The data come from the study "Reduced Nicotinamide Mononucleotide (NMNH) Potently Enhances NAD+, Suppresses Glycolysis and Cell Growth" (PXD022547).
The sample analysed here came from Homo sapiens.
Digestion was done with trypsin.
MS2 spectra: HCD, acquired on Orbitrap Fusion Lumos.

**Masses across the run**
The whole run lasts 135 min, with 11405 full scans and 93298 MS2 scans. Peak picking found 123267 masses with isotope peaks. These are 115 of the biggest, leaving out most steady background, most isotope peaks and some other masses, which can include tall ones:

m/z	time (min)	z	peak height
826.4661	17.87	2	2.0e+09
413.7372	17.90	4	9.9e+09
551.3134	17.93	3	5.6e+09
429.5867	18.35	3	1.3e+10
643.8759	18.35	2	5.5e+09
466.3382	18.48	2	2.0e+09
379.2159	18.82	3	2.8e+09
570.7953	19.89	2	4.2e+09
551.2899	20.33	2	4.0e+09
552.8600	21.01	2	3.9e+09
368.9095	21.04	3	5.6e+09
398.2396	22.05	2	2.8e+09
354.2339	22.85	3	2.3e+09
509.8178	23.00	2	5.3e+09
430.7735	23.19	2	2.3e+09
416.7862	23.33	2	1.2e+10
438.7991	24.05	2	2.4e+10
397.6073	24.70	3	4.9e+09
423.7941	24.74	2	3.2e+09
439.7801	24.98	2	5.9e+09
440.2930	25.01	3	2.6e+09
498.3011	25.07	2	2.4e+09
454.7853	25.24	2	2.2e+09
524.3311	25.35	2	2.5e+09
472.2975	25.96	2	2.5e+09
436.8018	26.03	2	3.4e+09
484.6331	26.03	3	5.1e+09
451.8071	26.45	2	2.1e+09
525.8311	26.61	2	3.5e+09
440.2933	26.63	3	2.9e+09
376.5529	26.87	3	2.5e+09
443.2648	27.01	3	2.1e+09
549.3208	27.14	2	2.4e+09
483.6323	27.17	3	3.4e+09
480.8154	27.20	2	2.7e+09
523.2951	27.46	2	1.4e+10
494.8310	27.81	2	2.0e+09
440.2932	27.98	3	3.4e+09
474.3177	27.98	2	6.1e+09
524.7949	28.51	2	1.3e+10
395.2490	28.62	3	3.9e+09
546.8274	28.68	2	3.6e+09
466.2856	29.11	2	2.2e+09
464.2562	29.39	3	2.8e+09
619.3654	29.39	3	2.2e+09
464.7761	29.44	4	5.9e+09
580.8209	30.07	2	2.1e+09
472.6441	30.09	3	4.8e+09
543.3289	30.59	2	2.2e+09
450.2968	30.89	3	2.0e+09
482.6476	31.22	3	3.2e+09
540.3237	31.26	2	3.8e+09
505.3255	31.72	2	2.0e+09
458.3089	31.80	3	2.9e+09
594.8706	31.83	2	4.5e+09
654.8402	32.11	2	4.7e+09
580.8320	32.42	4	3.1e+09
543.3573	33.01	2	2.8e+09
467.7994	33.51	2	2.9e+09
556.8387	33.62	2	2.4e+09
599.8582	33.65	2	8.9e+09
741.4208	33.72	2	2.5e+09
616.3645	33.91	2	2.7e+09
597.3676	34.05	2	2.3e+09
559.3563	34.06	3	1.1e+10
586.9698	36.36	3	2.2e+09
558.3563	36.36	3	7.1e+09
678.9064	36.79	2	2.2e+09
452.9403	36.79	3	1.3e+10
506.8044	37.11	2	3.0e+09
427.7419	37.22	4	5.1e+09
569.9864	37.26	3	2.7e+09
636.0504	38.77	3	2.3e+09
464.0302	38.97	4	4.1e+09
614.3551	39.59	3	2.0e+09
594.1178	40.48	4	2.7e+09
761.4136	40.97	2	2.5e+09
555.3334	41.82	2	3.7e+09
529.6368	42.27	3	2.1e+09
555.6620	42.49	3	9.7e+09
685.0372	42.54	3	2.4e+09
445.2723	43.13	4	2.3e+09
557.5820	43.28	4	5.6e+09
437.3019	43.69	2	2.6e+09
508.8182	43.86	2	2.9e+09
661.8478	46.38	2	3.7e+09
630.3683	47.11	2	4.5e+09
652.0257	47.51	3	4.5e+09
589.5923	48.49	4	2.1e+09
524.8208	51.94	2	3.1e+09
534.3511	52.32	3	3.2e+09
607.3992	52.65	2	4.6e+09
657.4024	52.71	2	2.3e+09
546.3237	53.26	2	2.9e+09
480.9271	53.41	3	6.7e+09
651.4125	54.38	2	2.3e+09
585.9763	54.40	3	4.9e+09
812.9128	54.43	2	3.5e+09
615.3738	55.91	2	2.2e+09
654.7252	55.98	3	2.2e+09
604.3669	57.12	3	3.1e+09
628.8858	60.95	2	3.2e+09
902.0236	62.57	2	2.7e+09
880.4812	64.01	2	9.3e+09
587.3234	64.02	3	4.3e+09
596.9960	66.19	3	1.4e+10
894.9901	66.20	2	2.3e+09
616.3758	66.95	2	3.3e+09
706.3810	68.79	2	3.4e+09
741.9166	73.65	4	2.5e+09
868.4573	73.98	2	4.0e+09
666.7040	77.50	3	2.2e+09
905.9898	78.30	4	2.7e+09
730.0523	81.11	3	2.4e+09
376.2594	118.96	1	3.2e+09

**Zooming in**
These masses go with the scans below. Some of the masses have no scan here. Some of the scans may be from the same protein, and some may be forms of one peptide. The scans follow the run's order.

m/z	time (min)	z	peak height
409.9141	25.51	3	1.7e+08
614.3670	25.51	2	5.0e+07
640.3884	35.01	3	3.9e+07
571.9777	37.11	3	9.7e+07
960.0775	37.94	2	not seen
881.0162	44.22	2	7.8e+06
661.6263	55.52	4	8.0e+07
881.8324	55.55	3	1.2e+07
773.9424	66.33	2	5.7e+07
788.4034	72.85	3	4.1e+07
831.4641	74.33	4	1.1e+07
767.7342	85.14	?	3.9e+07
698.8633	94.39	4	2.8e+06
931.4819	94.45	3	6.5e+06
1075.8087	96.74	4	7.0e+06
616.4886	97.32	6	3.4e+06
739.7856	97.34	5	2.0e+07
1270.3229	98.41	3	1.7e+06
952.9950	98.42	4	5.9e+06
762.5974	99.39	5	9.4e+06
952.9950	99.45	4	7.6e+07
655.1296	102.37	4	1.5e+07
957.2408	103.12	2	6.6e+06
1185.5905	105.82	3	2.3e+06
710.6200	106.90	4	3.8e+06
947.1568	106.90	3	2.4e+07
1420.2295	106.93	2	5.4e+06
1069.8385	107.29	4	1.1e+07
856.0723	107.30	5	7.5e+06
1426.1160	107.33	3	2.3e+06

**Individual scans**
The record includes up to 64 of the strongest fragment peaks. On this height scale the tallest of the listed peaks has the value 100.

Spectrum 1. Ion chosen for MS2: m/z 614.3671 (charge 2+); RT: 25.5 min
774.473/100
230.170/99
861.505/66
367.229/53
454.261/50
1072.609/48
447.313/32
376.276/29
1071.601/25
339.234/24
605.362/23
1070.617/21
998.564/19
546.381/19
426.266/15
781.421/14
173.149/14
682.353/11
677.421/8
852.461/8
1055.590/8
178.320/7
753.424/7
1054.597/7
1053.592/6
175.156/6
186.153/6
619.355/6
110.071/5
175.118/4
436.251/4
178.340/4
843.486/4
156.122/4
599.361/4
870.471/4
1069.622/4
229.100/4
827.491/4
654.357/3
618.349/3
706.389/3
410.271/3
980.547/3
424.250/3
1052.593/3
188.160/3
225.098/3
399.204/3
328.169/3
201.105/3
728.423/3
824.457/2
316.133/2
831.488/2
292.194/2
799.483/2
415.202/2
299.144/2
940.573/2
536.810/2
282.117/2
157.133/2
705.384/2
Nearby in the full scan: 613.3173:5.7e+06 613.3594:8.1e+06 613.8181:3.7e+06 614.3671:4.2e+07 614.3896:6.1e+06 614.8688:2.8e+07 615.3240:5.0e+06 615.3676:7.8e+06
Ranked matches:
  [+229.1629]-HSPMVAK[+229.1629], probability 0.99
From: Ribonucleoside-diphosphate reductase large subunit (RRM1, P23921)
Assignments: 376.276 = y1, 447.313 = y2, 546.381 = y3, 677.421 = y4, 774.473 = y5, 861.505 = y6, 367.229 = b1, 454.261 = b2, 682.353 = b4, 781.421 = b5, 852.461 = b6, 436.251 = b2-H2O, 339.234 = a1, 426.266 = a2, 654.357 = a4, 753.424 = a5, 605.362 = precursor-H2O^2, 201.105 = internal PM-CO, 229.100 = internal PM, 316.133 = internal SPM, 328.169 = internal PMV, 399.204 = internal PMVA, 415.202 = internal SPMV, 110.071 = imm H, 230.170 = intact tag

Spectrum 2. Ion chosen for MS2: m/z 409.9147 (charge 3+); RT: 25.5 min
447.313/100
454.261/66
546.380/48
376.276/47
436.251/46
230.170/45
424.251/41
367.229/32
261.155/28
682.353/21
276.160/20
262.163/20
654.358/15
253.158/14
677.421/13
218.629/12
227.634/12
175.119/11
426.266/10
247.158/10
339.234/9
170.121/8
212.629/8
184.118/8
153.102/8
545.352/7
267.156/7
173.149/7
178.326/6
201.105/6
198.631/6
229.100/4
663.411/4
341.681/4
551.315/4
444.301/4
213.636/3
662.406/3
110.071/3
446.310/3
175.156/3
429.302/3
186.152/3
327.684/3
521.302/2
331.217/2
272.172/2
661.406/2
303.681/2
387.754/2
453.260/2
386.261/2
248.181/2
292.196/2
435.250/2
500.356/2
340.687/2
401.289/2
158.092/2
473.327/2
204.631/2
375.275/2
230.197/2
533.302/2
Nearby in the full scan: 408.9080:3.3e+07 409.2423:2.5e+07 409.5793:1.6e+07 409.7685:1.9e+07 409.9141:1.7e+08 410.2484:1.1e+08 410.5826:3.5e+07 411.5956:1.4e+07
The same neutral mass as scan 1, in a different charge state and at about the same time. Recurring here: that scan's b1, b2, b4, y1, y2, y3 and y4.
Ranked matches:
  [+229.1629]-HSPMVAK[+229.1629], probability 0.99
From: Ribonucleoside-diphosphate reductase large subunit (RRM1, P23921)
Assignments: 376.276 = y1, 447.313 = y2, 546.380 = y3, 677.421 = y4, 367.229 = b1, 184.118 = b1^2, 454.261 = b2, 227.634 = b2^2, 551.315 = b3, 276.160 = b3^2, 682.353 = b4, 341.681 = b4^2, 429.302 = y2-H2O, 436.251 = b2-H2O, 218.629 = b2-H2O^2, 533.302 = b3-H2O, 267.156 = b3-H2O^2, 339.234 = a1, 426.266 = a2, 654.358 = a4, 201.105 = internal PM-CO, 229.100 = internal PM, 110.071 = imm H, 230.170 = intact tag

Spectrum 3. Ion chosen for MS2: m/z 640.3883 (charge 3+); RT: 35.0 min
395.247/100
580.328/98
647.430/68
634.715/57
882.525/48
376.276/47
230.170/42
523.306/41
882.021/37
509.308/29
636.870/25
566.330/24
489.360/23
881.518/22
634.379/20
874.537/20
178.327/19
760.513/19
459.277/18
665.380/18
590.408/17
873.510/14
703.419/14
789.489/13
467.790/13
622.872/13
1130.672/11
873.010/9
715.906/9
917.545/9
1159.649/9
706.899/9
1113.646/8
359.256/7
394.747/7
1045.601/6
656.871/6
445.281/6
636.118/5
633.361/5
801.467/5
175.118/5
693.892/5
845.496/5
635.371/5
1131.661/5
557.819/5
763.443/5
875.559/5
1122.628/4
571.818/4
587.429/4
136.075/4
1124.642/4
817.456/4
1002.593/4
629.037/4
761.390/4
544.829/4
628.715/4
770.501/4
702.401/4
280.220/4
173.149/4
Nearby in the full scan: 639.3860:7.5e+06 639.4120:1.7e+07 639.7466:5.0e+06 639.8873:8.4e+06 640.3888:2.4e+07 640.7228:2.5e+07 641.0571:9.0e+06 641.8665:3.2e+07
Ranked matches:
  [+229.1629]-K[+229.1629]SN[+0.9840]QQNLGTIK[+229.1629], probability 0.98
From: Ribonucleoside-diphosphate reductase large subunit (RRM1, P23921)
Assignments: 376.276 = y1, 489.360 = y2, 590.408 = y3, 647.430 = y4, 760.513 = y5, 1130.672 = y8, 587.429 = b1, 789.489 = b3, 395.247 = b3^2, 917.545 = b4, 459.277 = b4^2, 1045.601 = b5, 523.306 = b5^2, 1159.649 = b6, 580.328 = b6^2, 636.870 = b7^2, 665.380 = b8^2, 715.906 = b9^2, 1113.646 = y8-NH3, 571.818 = b6-NH3^2, 656.871 = b8-NH3^2, 706.899 = b9-H2O^2, 763.443 = b10-H2O^2, 1131.661 = a6, 634.715 = precursor-NH3^3, 230.170 = intact tag

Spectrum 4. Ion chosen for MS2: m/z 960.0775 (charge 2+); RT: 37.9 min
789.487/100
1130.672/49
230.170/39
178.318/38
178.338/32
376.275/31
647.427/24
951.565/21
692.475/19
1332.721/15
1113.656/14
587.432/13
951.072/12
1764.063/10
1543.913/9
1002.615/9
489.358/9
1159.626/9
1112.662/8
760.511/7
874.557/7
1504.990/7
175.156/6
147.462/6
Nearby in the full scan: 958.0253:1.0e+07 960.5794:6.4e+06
The same neutral mass as scan 3, in a different charge state, but 3 min later. The peaks in common include scan 3's b1, b3, y1, y2, y4, y5 and y8.
Ranked matches:
  [+229.1629]-K[+229.1629]SN[+0.9840]QQNLGTIK[+229.1629], probability 0.99
From: Ribonucleoside-diphosphate reductase large subunit (RRM1, P23921)
Assignments: 376.275 = y1, 489.358 = y2, 647.427 = y4, 760.511 = y5, 874.557 = y6, 1002.615 = y7, 1130.672 = y8, 1332.721 = y10, 587.432 = b1, 789.487 = b3, 1112.662 = y8-H2O, 1113.656 = y8-NH3, 951.072 = precursor-H2O^2, 951.565 = precursor-NH3^2, 230.170 = intact tag

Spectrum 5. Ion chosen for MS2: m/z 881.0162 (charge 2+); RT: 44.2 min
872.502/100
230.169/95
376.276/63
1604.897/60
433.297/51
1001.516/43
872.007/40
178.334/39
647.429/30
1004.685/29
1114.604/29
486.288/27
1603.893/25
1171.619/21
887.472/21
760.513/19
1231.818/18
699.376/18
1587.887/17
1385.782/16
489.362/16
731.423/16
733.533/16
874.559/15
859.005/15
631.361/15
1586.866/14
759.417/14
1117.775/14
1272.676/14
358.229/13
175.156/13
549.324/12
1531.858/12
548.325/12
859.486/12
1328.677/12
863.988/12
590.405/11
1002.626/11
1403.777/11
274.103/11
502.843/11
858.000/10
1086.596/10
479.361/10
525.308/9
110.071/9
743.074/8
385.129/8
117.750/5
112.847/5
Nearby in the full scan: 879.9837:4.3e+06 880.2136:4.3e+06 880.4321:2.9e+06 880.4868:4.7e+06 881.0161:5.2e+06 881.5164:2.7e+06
Relative to scan 4, this peptide measures about 158.12 Da lighter. Shared peaks include scan 4's y1, y2, y4, y5, y6 and y7. Shifted by that mass: that scan's b3 to 631.361.
Ranked matches:
  [+229.1629]-K[+72.0211]SNQQNLGTIK[+229.1629], probability 0.75
  something else, probability 0.25
From: Ribonucleoside-diphosphate reductase large subunit (RRM1, P23921), if the peptide is right
Assignments: 376.276 = y1, 489.362 = y2, 590.405 = y3, 647.429 = y4, 760.513 = y5, 874.559 = y6, 1002.626 = y7, 631.361 = b3, 759.417 = b4, 887.472 = b5, 1001.516 = b6, 1114.604 = b7, 1171.619 = b8, 1272.676 = b9, 1385.782 = b10, 731.423 = a4, 859.486 = a5, 872.007 = precursor-H2O^2, 872.502 = precursor-NH3^2, 230.169 = intact tag

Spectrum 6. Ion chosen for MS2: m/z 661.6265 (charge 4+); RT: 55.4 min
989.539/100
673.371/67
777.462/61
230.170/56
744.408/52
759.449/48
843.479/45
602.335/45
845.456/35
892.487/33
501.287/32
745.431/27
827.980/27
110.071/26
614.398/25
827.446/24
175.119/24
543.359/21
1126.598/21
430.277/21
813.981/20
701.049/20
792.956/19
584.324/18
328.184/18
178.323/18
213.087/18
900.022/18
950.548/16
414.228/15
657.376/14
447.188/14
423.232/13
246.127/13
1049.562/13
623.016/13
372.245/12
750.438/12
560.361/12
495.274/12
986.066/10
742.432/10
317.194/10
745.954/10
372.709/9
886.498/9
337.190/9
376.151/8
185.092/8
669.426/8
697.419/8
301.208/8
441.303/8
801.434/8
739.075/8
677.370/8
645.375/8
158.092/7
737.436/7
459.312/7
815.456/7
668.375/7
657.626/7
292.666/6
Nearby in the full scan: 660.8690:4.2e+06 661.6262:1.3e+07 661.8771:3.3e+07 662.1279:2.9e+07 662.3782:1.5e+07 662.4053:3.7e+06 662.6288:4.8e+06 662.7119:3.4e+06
Ranked matches:
  [+229.1629]-AAETAATLTTK[+229.1629]HPDYAILAAR, probability 0.99
From: Ribonucleoside-diphosphate reductase large subunit (RRM1, P23921)
Assignments: 175.119 = y1, 317.194 = y3, 430.277 = y4, 543.359 = y5, 614.398 = y6, 777.462 = y7, 892.487 = y8, 989.539 = y9, 495.274 = y9^2, 1126.598 = y10, 742.432 = y11^2, 792.956 = y12^2, 843.479 = y13^2, 900.022 = y14^2, 950.548 = y15^2, 986.066 = y16^2, 301.208 = b1, 372.245 = b2, 501.287 = b3, 602.335 = b4, 673.371 = b5, 744.408 = b6, 845.456 = b7, 759.449 = b11^2, 827.980 = b12^2, 623.016 = b14^3, 677.370 = b15^3, 701.049 = b16^3, 158.092 = y1-NH3, 584.324 = b4-H2O, 827.446 = b7-H2O, 750.438 = b11-H2O^2, 645.375 = a5, 657.376 = precursor-NH3^4, 185.092 = internal PD-CO, 213.087 = internal PD, 376.151 = internal PDY, 441.303 = internal TK[+229.1629]-H2O, 447.188 = internal PDYA, 459.312 = internal TK[+229.1629], 560.361 = internal TTK[+229.1629], 697.419 = internal TTK[+229.1629]H, 110.071 = imm H, 230.170 = intact tag, 657.626 = precursor-NH3^4 13C

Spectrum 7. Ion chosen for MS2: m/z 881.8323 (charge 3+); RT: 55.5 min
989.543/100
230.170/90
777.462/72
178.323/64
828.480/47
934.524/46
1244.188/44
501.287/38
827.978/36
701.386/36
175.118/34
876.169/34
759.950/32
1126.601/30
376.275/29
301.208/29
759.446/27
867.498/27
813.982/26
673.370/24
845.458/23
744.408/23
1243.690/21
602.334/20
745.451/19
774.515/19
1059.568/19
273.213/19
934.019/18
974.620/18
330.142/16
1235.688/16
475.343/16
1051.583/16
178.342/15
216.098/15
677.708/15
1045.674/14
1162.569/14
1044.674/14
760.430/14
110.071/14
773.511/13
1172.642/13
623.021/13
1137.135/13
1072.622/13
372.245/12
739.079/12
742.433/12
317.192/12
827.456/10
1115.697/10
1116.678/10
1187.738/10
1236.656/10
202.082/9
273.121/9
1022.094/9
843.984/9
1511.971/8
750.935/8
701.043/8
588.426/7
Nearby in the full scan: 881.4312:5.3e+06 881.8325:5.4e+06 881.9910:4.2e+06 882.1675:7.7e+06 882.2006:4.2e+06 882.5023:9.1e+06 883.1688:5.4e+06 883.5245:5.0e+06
Same neutral mass as scan 6, in a different charge state and at about the same time. Shared peaks include that scan's b11^2, b12^2, y1, y3, y7, y9, y10 and y11^2.
Ranked matches:
  [+229.1629]-AAETAATLTTK[+229.1629]HPDYAILAAR, probability 0.99
From: Ribonucleoside-diphosphate reductase large subunit (RRM1, P23921)
Assignments: 175.118 = y1, 317.192 = y3, 777.462 = y7, 989.543 = y9, 1126.601 = y10, 742.433 = y11^2, 301.208 = b1, 372.245 = b2, 501.287 = b3, 602.334 = b4, 673.370 = b5, 744.408 = b6, 845.458 = b7, 759.446 = b11^2, 827.978 = b12^2, 934.019 = b14^2, 760.430 = y7-NH3, 750.935 = b11-NH3^2, 867.498 = b13-H2O^2, 273.213 = a1, 110.071 = imm H, 230.170 = intact tag, 759.950 = b11^2 13C, 828.480 = b12^2 13C

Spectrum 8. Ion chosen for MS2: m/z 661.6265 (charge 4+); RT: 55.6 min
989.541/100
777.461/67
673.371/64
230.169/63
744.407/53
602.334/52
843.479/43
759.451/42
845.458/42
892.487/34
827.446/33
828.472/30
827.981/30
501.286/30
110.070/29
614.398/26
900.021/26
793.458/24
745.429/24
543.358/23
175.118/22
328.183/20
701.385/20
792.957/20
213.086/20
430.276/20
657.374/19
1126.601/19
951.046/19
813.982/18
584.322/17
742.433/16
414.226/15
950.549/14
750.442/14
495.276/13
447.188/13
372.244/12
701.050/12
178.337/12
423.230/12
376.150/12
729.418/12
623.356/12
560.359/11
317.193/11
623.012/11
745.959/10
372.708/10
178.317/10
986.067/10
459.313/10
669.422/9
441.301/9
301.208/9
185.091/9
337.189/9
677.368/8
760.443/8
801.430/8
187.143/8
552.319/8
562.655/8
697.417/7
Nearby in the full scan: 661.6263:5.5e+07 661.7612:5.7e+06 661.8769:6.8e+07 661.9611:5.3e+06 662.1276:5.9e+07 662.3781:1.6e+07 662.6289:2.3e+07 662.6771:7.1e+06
The same precursor as scan 6 and at about the same time. The peaks in common include scan 6's y9^2, y10, y11^2, y12^2, y13^2, y14^2, y15^2 and y16^2.
Ranked matches:
  [+229.1629]-AAETAATLTTK[+229.1629]HPDYAILAAR, probability 0.99
From: Ribonucleoside-diphosphate reductase large subunit (RRM1, P23921)
Assignments: 175.118 = y1, 317.193 = y3, 430.276 = y4, 543.358 = y5, 614.398 = y6, 777.461 = y7, 892.487 = y8, 989.541 = y9, 495.276 = y9^2, 1126.601 = y10, 742.433 = y11^2, 792.957 = y12^2, 843.479 = y13^2, 562.655 = y13^3, 900.021 = y14^2, 950.549 = y15^2, 986.067 = y16^2, 301.208 = b1, 372.244 = b2, 501.286 = b3, 602.334 = b4, 673.371 = b5, 744.407 = b6, 845.458 = b7, 759.451 = b11^2, 827.981 = b12^2, 552.319 = b12^3, 623.012 = b14^3, 677.368 = b15^3, 701.050 = b16^3, 584.322 = b4-H2O, 827.446 = b7-H2O, 750.442 = b11-H2O^2, 657.374 = precursor-NH3^4, 185.091 = internal PD-CO, 213.086 = internal PD, 376.150 = internal PDY, 441.301 = internal TK[+229.1629]-H2O, 447.188 = internal PDYA, 459.313 = internal TK[+229.1629], 560.359 = internal TTK[+229.1629], 697.417 = internal TTK[+229.1629]H, 110.070 = imm H, 230.169 = intact tag, 701.385 = b16^3 13C, 793.458 = y12^2 13C, 951.046 = y15^2 13C

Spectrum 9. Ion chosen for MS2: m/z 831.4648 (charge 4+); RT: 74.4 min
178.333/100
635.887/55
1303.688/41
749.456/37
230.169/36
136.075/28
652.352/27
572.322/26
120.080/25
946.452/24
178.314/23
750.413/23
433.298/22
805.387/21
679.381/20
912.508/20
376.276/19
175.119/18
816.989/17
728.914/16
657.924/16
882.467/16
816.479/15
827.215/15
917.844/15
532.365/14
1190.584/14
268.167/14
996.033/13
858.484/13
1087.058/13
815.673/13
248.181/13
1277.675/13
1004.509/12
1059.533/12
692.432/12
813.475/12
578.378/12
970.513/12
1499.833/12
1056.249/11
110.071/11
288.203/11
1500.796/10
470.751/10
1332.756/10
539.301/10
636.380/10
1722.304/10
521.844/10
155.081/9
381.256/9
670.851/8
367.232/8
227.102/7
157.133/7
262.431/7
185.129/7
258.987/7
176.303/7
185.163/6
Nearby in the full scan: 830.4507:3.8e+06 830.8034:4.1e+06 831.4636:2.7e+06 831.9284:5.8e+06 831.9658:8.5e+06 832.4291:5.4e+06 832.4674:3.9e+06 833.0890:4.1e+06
Ranked matches:
  [+229.1629]-NLN[+0.9840]K[+229.1629]IIDINYYPVPEAC[+57.0215]LSNK[+229.1629]R, probability 0.70
  [+229.1629]-N[+0.9840]LNK[+229.1629]IIDINYYPVPEAC[+57.0215]LSNK[+229.1629]R, probability 0.25
From: Ribonucleoside-diphosphate reductase large subunit (RRM1, P23921)
Assignments under the best match: 175.119 = y1, 367.232 = y4^2, 539.301 = y7^2, 1303.688 = y9, 652.352 = y9^2, 1499.833 = y11, 750.413 = y11^2, 970.513 = y14^2, 917.844 = y19^3, 572.322 = b3, 521.844 = b5^2, 578.378 = b6^2, 635.887 = b7^2, 692.432 = b8^2, 749.456 = b9^2, 912.508 = b11^2, 827.215 = precursor-NH3^4, 136.075 = imm Y, 230.169 = intact tag

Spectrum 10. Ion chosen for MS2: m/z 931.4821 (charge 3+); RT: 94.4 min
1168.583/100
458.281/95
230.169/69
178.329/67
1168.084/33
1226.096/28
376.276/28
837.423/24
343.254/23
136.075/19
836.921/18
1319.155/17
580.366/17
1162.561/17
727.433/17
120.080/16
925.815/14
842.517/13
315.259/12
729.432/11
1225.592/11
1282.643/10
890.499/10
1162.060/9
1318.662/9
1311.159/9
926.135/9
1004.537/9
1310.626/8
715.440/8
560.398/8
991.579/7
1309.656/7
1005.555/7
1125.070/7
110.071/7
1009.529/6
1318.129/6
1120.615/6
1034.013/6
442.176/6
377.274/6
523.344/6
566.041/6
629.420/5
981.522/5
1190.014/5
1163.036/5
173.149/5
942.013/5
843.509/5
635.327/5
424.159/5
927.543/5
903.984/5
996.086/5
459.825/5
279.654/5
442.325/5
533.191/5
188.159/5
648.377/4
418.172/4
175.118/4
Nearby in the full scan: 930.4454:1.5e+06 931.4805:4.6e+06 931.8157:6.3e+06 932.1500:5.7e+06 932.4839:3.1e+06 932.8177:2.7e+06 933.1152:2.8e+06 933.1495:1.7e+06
Ranked matches:
  [+229.1629]-LN[+0.9840]SAIIYDRDFSYNYFGFK[+229.1629], probability 0.99
From: Ribonucleoside-diphosphate reductase large subunit (RRM1, P23921)
Assignments: 376.276 = y1, 523.344 = y2, 580.366 = y3, 727.433 = y4, 890.499 = y5, 1004.537 = y6, 836.921 = y11^2, 1168.084 = y17^2, 1225.592 = y18^2, 343.254 = b1, 458.281 = b2, 729.432 = b5, 842.517 = b6, 1120.615 = b8, 315.259 = a1, 925.815 = precursor-NH3^3, 120.080 = imm F, 136.075 = imm Y, 230.169 = intact tag, 837.423 = y11^2 13C, 1226.096 = y18^2 13C

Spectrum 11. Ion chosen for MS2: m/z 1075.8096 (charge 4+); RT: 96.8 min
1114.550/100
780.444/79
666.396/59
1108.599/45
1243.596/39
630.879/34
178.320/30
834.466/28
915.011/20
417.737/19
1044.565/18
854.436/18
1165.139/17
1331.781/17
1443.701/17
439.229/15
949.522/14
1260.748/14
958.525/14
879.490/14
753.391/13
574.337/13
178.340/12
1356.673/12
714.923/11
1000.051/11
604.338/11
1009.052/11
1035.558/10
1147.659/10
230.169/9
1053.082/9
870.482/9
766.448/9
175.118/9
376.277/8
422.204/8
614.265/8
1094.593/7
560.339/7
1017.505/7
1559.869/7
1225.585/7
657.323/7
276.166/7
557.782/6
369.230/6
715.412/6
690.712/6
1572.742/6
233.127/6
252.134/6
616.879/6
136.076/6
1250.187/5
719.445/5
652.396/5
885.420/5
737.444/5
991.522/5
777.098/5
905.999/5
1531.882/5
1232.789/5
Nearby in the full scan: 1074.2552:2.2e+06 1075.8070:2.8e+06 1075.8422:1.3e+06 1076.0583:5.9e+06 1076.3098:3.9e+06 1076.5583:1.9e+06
Ranked matches:
  [+229.1629]-YGIRN[+0.9840]SLLIAPMPTASTAQILGNNESIEPYTSNIYTR at M+1, probability 0.90
From: Ribonucleoside-diphosphate reductase large subunit (RRM1, P23921)
Assignments: 175.118 = y1, 276.166 = y2, 439.229 = y3, 753.391 = y6, 854.436 = y7, 1017.505 = y8, 1114.550 = y9, 557.782 = y9^2, 1243.596 = y10, 1356.673 = y11, 1443.701 = y12, 1572.742 = y13, 719.445 = b4, 834.466 = b5, 417.737 = b5^2, 1147.659 = b8, 574.337 = b8^2, 1260.748 = b9, 630.879 = b9^2, 1331.781 = b10, 666.396 = b10^2, 714.923 = b11^2, 1559.869 = b12, 780.444 = b12^2, 879.490 = b14^2, 915.011 = b15^2, 958.525 = b16^2, 1009.052 = b17^2, 1044.565 = b18^2, 1108.599 = b19^2, 1165.139 = b20^2, 1250.187 = b22^2, 422.204 = y3-NH3, 1225.585 = y10-H2O, 870.482 = b14-H2O^2, 905.999 = b15-H2O^2, 949.522 = b16-H2O^2, 1000.051 = b17-H2O^2, 1035.558 = b18-H2O^2, 1531.882 = a12, 136.076 = imm Y, 230.169 = intact tag

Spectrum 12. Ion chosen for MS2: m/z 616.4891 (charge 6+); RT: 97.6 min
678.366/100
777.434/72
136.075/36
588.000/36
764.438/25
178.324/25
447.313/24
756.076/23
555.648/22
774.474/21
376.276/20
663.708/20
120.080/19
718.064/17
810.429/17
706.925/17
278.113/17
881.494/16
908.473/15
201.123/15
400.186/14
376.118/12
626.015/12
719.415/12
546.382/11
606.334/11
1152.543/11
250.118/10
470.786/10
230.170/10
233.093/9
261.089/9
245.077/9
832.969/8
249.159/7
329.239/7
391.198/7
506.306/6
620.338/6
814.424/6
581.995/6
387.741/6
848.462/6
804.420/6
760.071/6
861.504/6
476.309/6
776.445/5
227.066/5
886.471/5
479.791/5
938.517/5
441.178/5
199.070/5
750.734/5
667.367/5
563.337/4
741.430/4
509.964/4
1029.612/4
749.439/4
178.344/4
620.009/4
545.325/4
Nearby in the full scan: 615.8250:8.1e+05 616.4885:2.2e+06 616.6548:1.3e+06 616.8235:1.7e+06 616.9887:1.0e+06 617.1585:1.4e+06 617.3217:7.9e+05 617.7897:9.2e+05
Compared with scan 2, the neutral mass is about 2466.17 Da heavier. Recurring here: scan 2's y1, y2 and y3.
Ranked matches:
  [+229.1629]-VFSDVMEDLYNYINPHN[+0.9840]GK[+229.1629]HSPMVAK[+229.1629], probability 0.98
From: Ribonucleoside-diphosphate reductase large subunit (RRM1, P23921)
Assignments: 376.276 = y1, 447.313 = y2, 546.382 = y3, 774.474 = y5, 387.741 = y5^2, 861.504 = y6, 706.925 = y9^2, 764.438 = y10^2, 509.964 = y10^3, 832.969 = y11^2, 555.648 = y11^3, 881.494 = y12^2, 588.000 = y12^3, 938.517 = y13^2, 626.015 = y13^3, 663.708 = y14^3, 718.064 = y15^3, 756.076 = y16^3, 810.429 = y17^3, 886.471 = y19^3, 329.239 = b1, 476.309 = b2, 563.337 = b3, 678.366 = b4, 777.434 = b5, 908.473 = b6, 1152.543 = b8, 545.325 = b3-H2O, 749.439 = a5, 227.066 = internal ED-H2O, 233.093 = internal ME-CO, 245.077 = internal ED, 250.118 = internal YN-CO, 261.089 = internal ME, 278.113 = internal YN, 376.118 = internal MED, 391.198 = internal LYN, 441.178 = internal YNY, 120.080 = imm F, 136.075 = imm Y, 230.170 = intact tag

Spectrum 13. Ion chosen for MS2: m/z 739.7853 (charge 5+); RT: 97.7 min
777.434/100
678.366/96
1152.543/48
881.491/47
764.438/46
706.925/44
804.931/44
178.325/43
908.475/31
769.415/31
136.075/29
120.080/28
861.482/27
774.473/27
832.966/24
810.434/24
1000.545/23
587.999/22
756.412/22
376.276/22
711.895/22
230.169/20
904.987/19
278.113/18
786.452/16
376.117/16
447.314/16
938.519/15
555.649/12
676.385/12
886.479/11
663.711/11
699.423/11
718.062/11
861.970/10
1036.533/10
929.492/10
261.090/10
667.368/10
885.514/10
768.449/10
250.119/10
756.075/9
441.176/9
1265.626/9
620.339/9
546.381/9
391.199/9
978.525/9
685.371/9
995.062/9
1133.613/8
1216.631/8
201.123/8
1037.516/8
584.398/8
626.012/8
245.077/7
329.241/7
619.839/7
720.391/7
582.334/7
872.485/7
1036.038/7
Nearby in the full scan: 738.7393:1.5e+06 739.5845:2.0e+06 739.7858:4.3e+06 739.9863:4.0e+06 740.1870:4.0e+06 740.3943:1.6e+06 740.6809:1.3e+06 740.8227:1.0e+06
Ranked matches:
  [+229.1629]-VFSDVMEDLYNYINPHN[+0.9840]GK[+229.1629]HSPMVAK[+229.1629] at M+1, probability 0.90
From: Ribonucleoside-diphosphate reductase large subunit (RRM1, P23921)
Assignments: 376.276 = y1, 447.314 = y2, 546.381 = y3, 774.473 = y5, 706.925 = y9^2, 764.438 = y10^2, 832.966 = y11^2, 555.649 = y11^3, 881.491 = y12^2, 587.999 = y12^3, 938.519 = y13^2, 626.012 = y13^3, 995.062 = y14^2, 663.711 = y14^3, 718.062 = y15^3, 1133.613 = y16^2, 756.075 = y16^3, 810.434 = y17^3, 929.492 = y20^3, 329.241 = b1, 678.366 = b4, 777.434 = b5, 908.475 = b6, 1037.516 = b7, 1152.543 = b8, 1265.626 = b9, 872.485 = y12-H2O^2, 245.077 = internal ED, 250.119 = internal YN-CO, 261.090 = internal ME, 278.113 = internal YN, 376.117 = internal MED, 391.199 = internal LYN, 441.176 = internal YNY, 667.368 = internal HN[+0.9840]GK[+229.1629], 120.080 = imm F, 136.075 = imm Y, 230.169 = intact tag, 756.412 = y16^3 13C

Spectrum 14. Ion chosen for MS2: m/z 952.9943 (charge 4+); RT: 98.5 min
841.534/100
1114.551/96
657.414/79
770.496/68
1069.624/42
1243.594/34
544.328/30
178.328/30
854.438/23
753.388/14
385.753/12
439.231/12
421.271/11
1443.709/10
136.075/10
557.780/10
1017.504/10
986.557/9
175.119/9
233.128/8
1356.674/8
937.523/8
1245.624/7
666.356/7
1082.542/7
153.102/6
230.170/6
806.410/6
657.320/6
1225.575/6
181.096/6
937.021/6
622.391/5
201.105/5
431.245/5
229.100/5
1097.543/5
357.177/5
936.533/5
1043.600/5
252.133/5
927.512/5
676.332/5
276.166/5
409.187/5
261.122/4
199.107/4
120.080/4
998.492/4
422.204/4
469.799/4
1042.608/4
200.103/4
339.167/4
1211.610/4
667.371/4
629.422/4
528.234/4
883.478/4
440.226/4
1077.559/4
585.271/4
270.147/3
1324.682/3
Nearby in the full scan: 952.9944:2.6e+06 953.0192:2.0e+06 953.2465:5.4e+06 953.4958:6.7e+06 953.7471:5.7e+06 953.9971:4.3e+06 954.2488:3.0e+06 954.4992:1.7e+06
Ranked matches:
  [+229.1629]-NSLLIAPMPTASTAQILGNNESIEPYTSNIYTR, probability 0.99
From: Ribonucleoside-diphosphate reductase large subunit (RRM1, P23921)
Assignments: 175.119 = y1, 276.166 = y2, 439.231 = y3, 666.356 = y5, 753.388 = y6, 854.438 = y7, 1017.504 = y8, 1114.551 = y9, 557.780 = y9^2, 1243.594 = y10, 1356.674 = y11, 1443.709 = y12, 431.245 = b2, 544.328 = b3, 657.414 = b4, 770.496 = b5, 841.534 = b6, 1069.624 = b8, 422.204 = y3-NH3, 1225.575 = y10-H2O, 629.422 = a4, 181.096 = internal PT-H2O, 199.107 = internal PT, 200.103 = internal AQ, 201.105 = internal PM-CO, 229.100 = internal PM, 233.128 = internal PY-CO, 252.133 = internal PTA-H2O, 261.122 = internal PY, 270.147 = internal PTA, 357.177 = internal PTAS, 585.271 = internal PMPTAS, 676.332 = internal PYTSNI, 136.075 = imm Y, 230.170 = intact tag

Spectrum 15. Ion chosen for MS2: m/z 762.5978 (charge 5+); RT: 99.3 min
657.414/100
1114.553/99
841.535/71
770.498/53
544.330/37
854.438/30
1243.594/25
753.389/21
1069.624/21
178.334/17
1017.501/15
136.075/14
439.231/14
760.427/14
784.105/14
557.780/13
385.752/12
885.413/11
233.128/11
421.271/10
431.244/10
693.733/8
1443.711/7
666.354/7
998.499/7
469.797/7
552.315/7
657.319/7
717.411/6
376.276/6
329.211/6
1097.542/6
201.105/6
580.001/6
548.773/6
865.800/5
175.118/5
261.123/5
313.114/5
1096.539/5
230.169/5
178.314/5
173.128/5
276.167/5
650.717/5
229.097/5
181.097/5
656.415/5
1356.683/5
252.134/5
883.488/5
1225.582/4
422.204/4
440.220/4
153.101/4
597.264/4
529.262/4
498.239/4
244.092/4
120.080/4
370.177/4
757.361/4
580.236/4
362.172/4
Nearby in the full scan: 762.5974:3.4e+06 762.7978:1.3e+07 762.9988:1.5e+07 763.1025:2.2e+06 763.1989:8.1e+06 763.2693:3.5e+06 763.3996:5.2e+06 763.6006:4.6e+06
The same neutral mass as scan 14, at another charge. Recurring here: that scan's y6, y7, y8, y9, y9^2, y10, y11 and y12.
Ranked matches:
  [+229.1629]-NSLLIAPMPTASTAQILGNNESIEPYTSNIYTR, probability 0.99
From: Ribonucleoside-diphosphate reductase large subunit (RRM1, P23921)
Assignments: 175.118 = y1, 276.167 = y2, 439.231 = y3, 552.315 = y4, 666.354 = y5, 753.389 = y6, 854.438 = y7, 1017.501 = y8, 1114.553 = y9, 557.780 = y9^2, 1243.594 = y10, 1356.683 = y11, 1443.711 = y12, 431.244 = b2, 544.330 = b3, 657.414 = b4, 770.498 = b5, 841.535 = b6, 1069.624 = b8, 422.204 = y3-NH3, 1096.539 = y9-H2O, 548.773 = y9-H2O^2, 1225.582 = y10-H2O, 233.128 = internal PY-CO, 244.092 = internal NE, 261.123 = internal PY, 362.172 = internal PYT, 498.239 = internal PMPTA, 529.262 = internal PTASTA, 136.075 = imm Y, 230.169 = intact tag, 1097.542 = y9-H2O 13C

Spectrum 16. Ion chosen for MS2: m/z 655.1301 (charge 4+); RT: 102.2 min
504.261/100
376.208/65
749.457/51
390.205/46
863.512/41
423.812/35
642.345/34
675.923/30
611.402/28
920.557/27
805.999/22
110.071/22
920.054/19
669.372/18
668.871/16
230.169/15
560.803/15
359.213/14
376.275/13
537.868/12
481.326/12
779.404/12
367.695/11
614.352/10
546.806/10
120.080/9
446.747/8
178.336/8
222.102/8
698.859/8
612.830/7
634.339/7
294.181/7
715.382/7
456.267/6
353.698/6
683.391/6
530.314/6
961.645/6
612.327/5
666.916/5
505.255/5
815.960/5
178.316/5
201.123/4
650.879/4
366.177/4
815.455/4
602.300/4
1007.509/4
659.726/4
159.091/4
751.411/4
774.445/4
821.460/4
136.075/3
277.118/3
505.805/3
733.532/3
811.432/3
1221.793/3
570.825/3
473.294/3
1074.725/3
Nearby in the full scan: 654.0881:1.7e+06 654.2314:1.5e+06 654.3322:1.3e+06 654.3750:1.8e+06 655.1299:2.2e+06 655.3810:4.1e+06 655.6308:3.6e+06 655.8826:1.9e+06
Ranked matches:
  [+229.1629]-EPWHLDIFEFLDLK[+229.1629]K[+229.1629], probability 0.99
From: Ribonucleoside-diphosphate reductase large subunit (RRM1, P23921)
Assignments: 376.275 = y1, 733.532 = y2, 423.812 = y3^2, 961.645 = y4, 481.326 = y4^2, 1074.725 = y5, 537.868 = y5^2, 1221.793 = y6, 611.402 = y6^2, 675.923 = y7^2, 749.457 = y8^2, 805.999 = y9^2, 863.512 = y10^2, 920.054 = y11^2, 359.213 = b1, 456.267 = b2, 642.345 = b3, 779.404 = b4, 390.205 = b4^2, 446.747 = b5^2, 1007.509 = b6, 504.261 = b6^2, 560.803 = b7^2, 634.339 = b8^2, 698.859 = b9^2, 666.916 = y7-H2O^2, 614.352 = a3, 751.411 = a4, 650.879 = precursor-NH3^4, 277.118 = internal FE, 366.177 = internal HLD, 110.071 = imm H, 120.080 = imm F, 159.091 = imm W, 230.169 = intact tag, 920.557 = y11^2 13C

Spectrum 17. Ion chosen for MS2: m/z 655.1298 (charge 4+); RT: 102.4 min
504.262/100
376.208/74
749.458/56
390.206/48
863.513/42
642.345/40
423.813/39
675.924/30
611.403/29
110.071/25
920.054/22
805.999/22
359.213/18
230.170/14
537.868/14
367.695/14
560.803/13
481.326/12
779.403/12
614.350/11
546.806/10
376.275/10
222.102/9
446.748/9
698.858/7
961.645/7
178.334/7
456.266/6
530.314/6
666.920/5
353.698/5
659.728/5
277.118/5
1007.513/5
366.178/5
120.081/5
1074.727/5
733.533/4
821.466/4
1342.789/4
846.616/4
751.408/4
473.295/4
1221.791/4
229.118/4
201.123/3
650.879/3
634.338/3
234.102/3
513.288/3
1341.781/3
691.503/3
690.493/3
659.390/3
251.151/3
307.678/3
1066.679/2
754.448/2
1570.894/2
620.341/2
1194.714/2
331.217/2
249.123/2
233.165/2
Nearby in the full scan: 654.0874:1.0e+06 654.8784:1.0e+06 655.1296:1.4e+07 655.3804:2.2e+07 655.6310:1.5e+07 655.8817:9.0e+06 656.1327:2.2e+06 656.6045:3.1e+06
Same precursor as scan 16 and at about the same time. Shared peaks include scan 16's y5^2, y6, y6^2, y7^2, y8^2, y9^2, y10^2 and y11^2.
Ranked matches:
  [+229.1629]-EPWHLDIFEFLDLK[+229.1629]K[+229.1629], probability 0.99
From: Ribonucleoside-diphosphate reductase large subunit (RRM1, P23921)
Assignments: 376.275 = y1, 733.533 = y2, 846.616 = y3, 423.813 = y3^2, 961.645 = y4, 481.326 = y4^2, 1074.727 = y5, 537.868 = y5^2, 1221.791 = y6, 611.403 = y6^2, 675.924 = y7^2, 749.458 = y8^2, 805.999 = y9^2, 863.513 = y10^2, 920.054 = y11^2, 659.390 = y12^3, 359.213 = b1, 456.266 = b2, 642.345 = b3, 779.403 = b4, 390.206 = b4^2, 446.748 = b5^2, 1007.513 = b6, 504.262 = b6^2, 560.803 = b7^2, 634.338 = b8^2, 698.858 = b9^2, 666.920 = y7-H2O^2, 331.217 = a1, 614.350 = a3, 751.408 = a4, 650.879 = precursor-NH3^4, 201.123 = internal LD-CO, 229.118 = internal LD, 249.123 = internal FE-CO, 251.151 = internal HL, 277.118 = internal FE, 366.178 = internal HLD, 110.071 = imm H, 120.081 = imm F, 230.170 = intact tag, 659.728 = y12^3 13C

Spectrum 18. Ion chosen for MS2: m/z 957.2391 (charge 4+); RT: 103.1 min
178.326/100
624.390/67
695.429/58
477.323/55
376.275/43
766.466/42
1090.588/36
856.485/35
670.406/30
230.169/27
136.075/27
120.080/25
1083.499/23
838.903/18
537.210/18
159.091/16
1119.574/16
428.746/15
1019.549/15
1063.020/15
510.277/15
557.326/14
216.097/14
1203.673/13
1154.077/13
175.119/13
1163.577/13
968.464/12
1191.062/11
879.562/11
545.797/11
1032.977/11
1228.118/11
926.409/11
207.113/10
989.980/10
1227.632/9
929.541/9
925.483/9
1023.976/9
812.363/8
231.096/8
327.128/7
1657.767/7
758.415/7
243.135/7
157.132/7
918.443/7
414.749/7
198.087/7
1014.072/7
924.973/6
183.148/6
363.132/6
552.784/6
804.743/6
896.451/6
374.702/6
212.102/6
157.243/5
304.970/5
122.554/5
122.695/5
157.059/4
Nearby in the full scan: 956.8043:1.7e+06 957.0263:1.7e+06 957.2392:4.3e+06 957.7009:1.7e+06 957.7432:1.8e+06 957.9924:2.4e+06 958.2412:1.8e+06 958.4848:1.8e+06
Ranked matches:
  [+229.1629]-AQQLWYAIIESQTETGTPYMLYK[+229.1629]DSC[+57.0215]N[+0.9840]R, probability 0.90
From: Ribonucleoside-diphosphate reductase large subunit (RRM1, P23921)
Assignments: 175.119 = y1, 537.210 = y4, 838.903 = y11^2, 968.464 = y14^2, 1032.977 = y15^2, 1083.499 = y16^2, 1191.062 = y18^2, 557.326 = b3, 670.406 = b4, 856.485 = b5, 1019.549 = b6, 1090.588 = b7, 1203.673 = b8, 1023.976 = y15-H2O^2, 136.075 = imm Y, 159.091 = imm W, 230.169 = intact tag

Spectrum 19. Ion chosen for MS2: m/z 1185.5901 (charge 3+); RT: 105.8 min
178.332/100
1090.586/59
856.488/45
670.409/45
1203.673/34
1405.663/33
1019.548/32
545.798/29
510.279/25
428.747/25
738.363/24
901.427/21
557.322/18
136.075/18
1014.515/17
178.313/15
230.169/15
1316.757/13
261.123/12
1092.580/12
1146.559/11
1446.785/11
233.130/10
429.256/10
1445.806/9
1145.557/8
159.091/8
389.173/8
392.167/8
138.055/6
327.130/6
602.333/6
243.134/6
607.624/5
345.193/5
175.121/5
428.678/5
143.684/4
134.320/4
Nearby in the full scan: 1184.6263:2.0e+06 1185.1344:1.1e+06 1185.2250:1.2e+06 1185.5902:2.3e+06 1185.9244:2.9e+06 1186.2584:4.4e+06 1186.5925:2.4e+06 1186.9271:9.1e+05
Compared with scan 18, this peptide measures about 271.18 Da lighter. Recurring here: scan 18's b3, b4, b5, b6, b7 and b8.
Ranked matches:
  [+229.1629]-AQQLWYAIIESQTETGTPYMLYK[+229.1629]DSC[+57.0215], probability 0.99
From: Ribonucleoside-diphosphate reductase large subunit (RRM1, P23921)
Assignments: 738.363 = y4, 901.427 = y5, 1014.515 = y6, 1145.557 = y7, 1405.663 = y9, 557.322 = b3, 670.409 = b4, 856.488 = b5, 1019.548 = b6, 1090.586 = b7, 1203.673 = b8, 1316.757 = b9, 1445.806 = b10, 233.130 = internal PY-CO, 243.134 = internal IE, 261.123 = internal PY, 392.167 = internal PYM, 136.075 = imm Y, 159.091 = imm W, 230.169 = intact tag, 1146.559 = y7 13C

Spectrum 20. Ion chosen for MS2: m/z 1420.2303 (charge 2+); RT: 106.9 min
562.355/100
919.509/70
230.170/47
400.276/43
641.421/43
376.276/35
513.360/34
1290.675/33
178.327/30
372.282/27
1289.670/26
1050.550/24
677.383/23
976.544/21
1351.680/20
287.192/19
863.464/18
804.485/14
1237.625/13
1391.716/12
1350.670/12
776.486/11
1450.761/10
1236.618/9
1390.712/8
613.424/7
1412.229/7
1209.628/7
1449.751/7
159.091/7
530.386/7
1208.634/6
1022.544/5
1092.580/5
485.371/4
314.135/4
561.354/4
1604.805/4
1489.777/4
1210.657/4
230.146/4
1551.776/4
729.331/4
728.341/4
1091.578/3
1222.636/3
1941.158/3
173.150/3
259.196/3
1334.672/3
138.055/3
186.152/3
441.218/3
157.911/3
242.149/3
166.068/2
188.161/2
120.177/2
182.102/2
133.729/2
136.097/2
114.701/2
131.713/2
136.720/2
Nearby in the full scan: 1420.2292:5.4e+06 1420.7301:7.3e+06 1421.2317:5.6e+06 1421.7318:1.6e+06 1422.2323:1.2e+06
Ranked matches:
  [+229.1629]-GILQYDMWNVTPTDLWDWK[+229.1629], probability 0.99
From: Ribonucleoside-diphosphate reductase large subunit (RRM1, P23921)
Assignments: 376.276 = y1, 562.355 = y2, 677.383 = y3, 863.464 = y4, 976.544 = y5, 1091.578 = y6, 1289.670 = y8, 1390.712 = y9, 1489.777 = y10, 287.192 = b1, 400.276 = b2, 513.360 = b3, 641.421 = b4, 804.485 = b5, 919.509 = b6, 1050.550 = b7, 1236.618 = b8, 1350.670 = b9, 1449.751 = b10, 259.196 = a1, 372.282 = a2, 485.371 = a3, 613.424 = a4, 776.486 = a5, 1208.634 = a8, 242.149 = internal LQ, 314.135 = internal PTD, 159.091 = imm W, 230.170 = intact tag, 1092.580 = y6 13C, 1209.628 = a8 13C, 1290.675 = y8 13C, 1391.716 = y9 13C, 1450.761 = b10 13C

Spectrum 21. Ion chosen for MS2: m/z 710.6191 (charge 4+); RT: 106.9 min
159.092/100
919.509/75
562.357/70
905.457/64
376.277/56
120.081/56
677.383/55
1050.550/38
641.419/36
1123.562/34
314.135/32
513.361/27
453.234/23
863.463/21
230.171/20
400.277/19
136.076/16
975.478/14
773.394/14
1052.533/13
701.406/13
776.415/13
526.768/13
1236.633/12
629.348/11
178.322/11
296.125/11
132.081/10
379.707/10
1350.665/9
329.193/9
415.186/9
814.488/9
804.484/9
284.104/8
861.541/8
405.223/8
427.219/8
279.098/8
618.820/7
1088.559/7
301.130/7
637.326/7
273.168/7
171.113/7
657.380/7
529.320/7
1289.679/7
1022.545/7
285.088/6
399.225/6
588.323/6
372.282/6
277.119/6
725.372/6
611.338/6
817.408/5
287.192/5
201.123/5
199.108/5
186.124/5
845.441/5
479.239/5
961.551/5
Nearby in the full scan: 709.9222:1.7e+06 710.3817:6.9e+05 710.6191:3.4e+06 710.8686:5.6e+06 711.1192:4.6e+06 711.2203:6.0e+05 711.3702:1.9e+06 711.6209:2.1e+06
The same neutral mass as scan 20, at another charge and at about the same time. Shared peaks include scan 20's b7, b8, b9, y1, y2, y3, y4 and y8.
Ranked matches:
  [+229.1629]-GILQYDMWNVTPTDLWDWK[+229.1629], probability 0.99
From: Ribonucleoside-diphosphate reductase large subunit (RRM1, P23921)
Assignments: 376.277 = y1, 562.357 = y2, 677.383 = y3, 863.463 = y4, 1289.679 = y8, 287.192 = b1, 400.277 = b2, 513.361 = b3, 641.419 = b4, 804.484 = b5, 919.509 = b6, 1050.550 = b7, 1236.633 = b8, 1350.665 = b9, 273.168 = y2-NH3^2, 372.282 = a2, 171.113 = internal TP-CO, 199.108 = internal TP, 201.123 = internal VT, 279.098 = internal YD, 296.125 = internal PTD-H2O, 301.130 = internal WN, 314.135 = internal PTD, 399.225 = internal VTPT, 415.186 = internal TPTD, 427.219 = internal PTDL, 136.076 = imm Y, 159.092 = imm W, 230.171 = intact tag

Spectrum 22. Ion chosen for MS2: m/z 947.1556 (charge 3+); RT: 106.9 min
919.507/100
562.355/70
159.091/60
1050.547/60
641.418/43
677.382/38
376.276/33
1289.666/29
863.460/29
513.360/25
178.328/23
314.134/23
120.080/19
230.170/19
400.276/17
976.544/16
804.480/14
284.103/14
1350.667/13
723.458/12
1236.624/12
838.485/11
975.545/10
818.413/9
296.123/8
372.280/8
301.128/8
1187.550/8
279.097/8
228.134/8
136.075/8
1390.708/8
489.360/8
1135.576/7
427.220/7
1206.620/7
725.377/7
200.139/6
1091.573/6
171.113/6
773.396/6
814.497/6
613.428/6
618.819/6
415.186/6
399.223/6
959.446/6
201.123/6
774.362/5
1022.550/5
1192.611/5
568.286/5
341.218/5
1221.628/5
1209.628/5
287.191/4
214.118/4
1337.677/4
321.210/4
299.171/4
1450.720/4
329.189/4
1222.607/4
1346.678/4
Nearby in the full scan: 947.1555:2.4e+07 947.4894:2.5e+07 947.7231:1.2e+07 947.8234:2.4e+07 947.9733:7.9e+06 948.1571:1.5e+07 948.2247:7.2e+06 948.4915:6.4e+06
The same neutral mass as scan 20, at another charge and at about the same time. Recurring here: that scan's y1, y2, y3, y4, y5, y6, y8 and y9.
Ranked matches:
  [+229.1629]-GILQYDMWNVTPTDLWDWK[+229.1629], probability 0.99
From: Ribonucleoside-diphosphate reductase large subunit (RRM1, P23921)
Assignments: 376.276 = y1, 562.355 = y2, 677.382 = y3, 863.460 = y4, 976.544 = y5, 1091.573 = y6, 1192.611 = y7, 1289.666 = y8, 1390.708 = y9, 287.191 = b1, 400.276 = b2, 513.360 = b3, 641.418 = b4, 804.480 = b5, 919.507 = b6, 1050.547 = b7, 1236.624 = b8, 1350.667 = b9, 372.280 = a2, 1022.550 = a7, 201.123 = internal VT, 214.118 = internal NV, 279.097 = internal YD, 296.123 = internal PTD-H2O, 301.128 = internal WN, 314.134 = internal PTD, 399.223 = internal VTPT, 427.220 = internal PTDL, 136.075 = imm Y, 159.091 = imm W, 230.170 = intact tag

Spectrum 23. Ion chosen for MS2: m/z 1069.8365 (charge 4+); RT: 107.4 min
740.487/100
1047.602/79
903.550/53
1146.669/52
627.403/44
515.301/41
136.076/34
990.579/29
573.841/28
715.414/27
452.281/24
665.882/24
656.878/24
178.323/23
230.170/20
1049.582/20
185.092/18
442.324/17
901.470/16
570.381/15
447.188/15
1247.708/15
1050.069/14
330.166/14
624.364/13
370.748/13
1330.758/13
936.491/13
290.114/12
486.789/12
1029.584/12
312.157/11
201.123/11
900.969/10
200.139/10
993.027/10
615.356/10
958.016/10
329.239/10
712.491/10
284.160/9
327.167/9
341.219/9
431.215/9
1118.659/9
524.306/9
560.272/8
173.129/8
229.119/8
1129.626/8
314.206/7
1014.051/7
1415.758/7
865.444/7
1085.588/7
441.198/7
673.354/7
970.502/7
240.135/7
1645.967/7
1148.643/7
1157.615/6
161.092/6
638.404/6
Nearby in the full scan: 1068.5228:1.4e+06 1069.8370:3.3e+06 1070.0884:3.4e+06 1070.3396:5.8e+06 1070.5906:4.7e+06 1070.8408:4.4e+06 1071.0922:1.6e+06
Ranked matches:
  [+229.1629]-VIQGLYSGVTTVELDTLAAETAATLTTK[+229.1629]HPDYAILAA, probability 0.90
From: Ribonucleoside-diphosphate reductase large subunit (RRM1, P23921)
Assignments: 161.092 = y2, 970.502 = y9, 1129.626 = y20^2, 329.239 = b1, 442.324 = b2, 570.381 = b3, 627.403 = b4, 740.487 = b5, 903.550 = b6, 990.579 = b7, 1047.602 = b8, 1146.669 = b9, 1247.708 = b10, 1148.643 = b29^3, 1049.582 = y18-H2O^2, 1050.069 = y18-NH3^2, 1085.588 = y19-NH3^2, 1029.584 = b8-H2O, 1330.758 = b11-H2O, 712.491 = a5, 173.129 = internal VT-CO, 201.123 = internal VT, 229.119 = internal VE, 312.157 = internal TVE-H2O, 330.166 = internal TVE, 431.215 = internal TTVE, 447.188 = internal PDYA, 560.272 = internal PDYAI, 673.354 = internal PDYAIL, 136.076 = imm Y, 230.170 = intact tag

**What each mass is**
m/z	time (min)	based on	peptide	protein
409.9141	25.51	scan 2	[+229.1629]-HSPMVAK[+229.1629]	RRM1
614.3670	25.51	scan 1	[+229.1629]-HSPMVAK[+229.1629]	RRM1
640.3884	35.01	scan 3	[+229.1629]-K[+229.1629]SN[+0.9840]QQNLGTIK[+229.1629]	RRM1
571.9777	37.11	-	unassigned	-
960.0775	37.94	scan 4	[+229.1629]-K[+229.1629]SN[+0.9840]QQNLGTIK[+229.1629]	RRM1
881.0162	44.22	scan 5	[+229.1629]-K[+72.0211]SNQQNLGTIK[+229.1629] (uncertain)	RRM1, if the peptide is right
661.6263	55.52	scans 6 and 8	[+229.1629]-AAETAATLTTK[+229.1629]HPDYAILAAR	RRM1
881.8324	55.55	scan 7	[+229.1629]-AAETAATLTTK[+229.1629]HPDYAILAAR	RRM1
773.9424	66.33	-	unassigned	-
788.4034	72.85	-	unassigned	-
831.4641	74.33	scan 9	[+229.1629]-NLN[+0.9840]K[+229.1629]IIDINYYPVPEAC[+57.0215]LSNK[+229.1629]R (site uncertain)	RRM1
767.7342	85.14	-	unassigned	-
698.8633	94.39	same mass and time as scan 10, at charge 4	[+229.1629]-LN[+0.9840]SAIIYDRDFSYNYFGFK[+229.1629]	RRM1
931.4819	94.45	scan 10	[+229.1629]-LN[+0.9840]SAIIYDRDFSYNYFGFK[+229.1629]	RRM1
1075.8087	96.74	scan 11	[+229.1629]-YGIRN[+0.9840]SLLIAPMPTASTAQILGNNESIEPYTSNIYTR at M+1	RRM1
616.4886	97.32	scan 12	[+229.1629]-VFSDVMEDLYNYINPHN[+0.9840]GK[+229.1629]HSPMVAK[+229.1629]	RRM1
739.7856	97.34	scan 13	[+229.1629]-VFSDVMEDLYNYINPHN[+0.9840]GK[+229.1629]HSPMVAK[+229.1629] at M+1	RRM1
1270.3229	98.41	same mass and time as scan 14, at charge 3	[+229.1629]-NSLLIAPMPTASTAQILGNNESIEPYTSNIYTR	RRM1
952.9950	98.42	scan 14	[+229.1629]-NSLLIAPMPTASTAQILGNNESIEPYTSNIYTR	RRM1
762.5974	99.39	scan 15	[+229.1629]-NSLLIAPMPTASTAQILGNNESIEPYTSNIYTR	RRM1
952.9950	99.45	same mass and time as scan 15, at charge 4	[+229.1629]-NSLLIAPMPTASTAQILGNNESIEPYTSNIYTR	RRM1
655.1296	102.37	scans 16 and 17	[+229.1629]-EPWHLDIFEFLDLK[+229.1629]K[+229.1629]	RRM1
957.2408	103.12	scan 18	[+229.1629]-AQQLWYAIIESQTETGTPYMLYK[+229.1629]DSC[+57.0215]N[+0.9840]R	RRM1
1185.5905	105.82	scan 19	[+229.1629]-AQQLWYAIIESQTETGTPYMLYK[+229.1629]DSC[+57.0215]	RRM1
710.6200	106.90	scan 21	[+229.1629]-GILQYDMWNVTPTDLWDWK[+229.1629]	RRM1
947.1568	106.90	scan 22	[+229.1629]-GILQYDMWNVTPTDLWDWK[+229.1629]	RRM1
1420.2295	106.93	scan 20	[+229.1629]-GILQYDMWNVTPTDLWDWK[+229.1629]	RRM1
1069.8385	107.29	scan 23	[+229.1629]-VIQGLYSGVTTVELDTLAAETAATLTTK[+229.1629]HPDYAILAA	RRM1
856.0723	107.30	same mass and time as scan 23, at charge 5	[+229.1629]-VIQGLYSGVTTVELDTLAAETAATLTTK[+229.1629]HPDYAILAA	RRM1
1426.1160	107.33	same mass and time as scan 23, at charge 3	[+229.1629]-VIQGLYSGVTTVELDTLAAETAATLTTK[+229.1629]HPDYAILAA	RRM1

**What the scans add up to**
- Scans 1, 2, 3, 4, 6, 7, 8, 9, 10, 11, 12, 13, 14, 15, 16, 17, 18, 19, 20, 21, 22 and 23: 13 peptides of Ribonucleoside-diphosphate reductase large subunit (RRM1, P23921). These scans cover residues 43-80, 93-118, 131-149, 302-316, 386-424, 476-497, 564-582 and 591-627 of its 792 residues. Scan 5 may belong here too.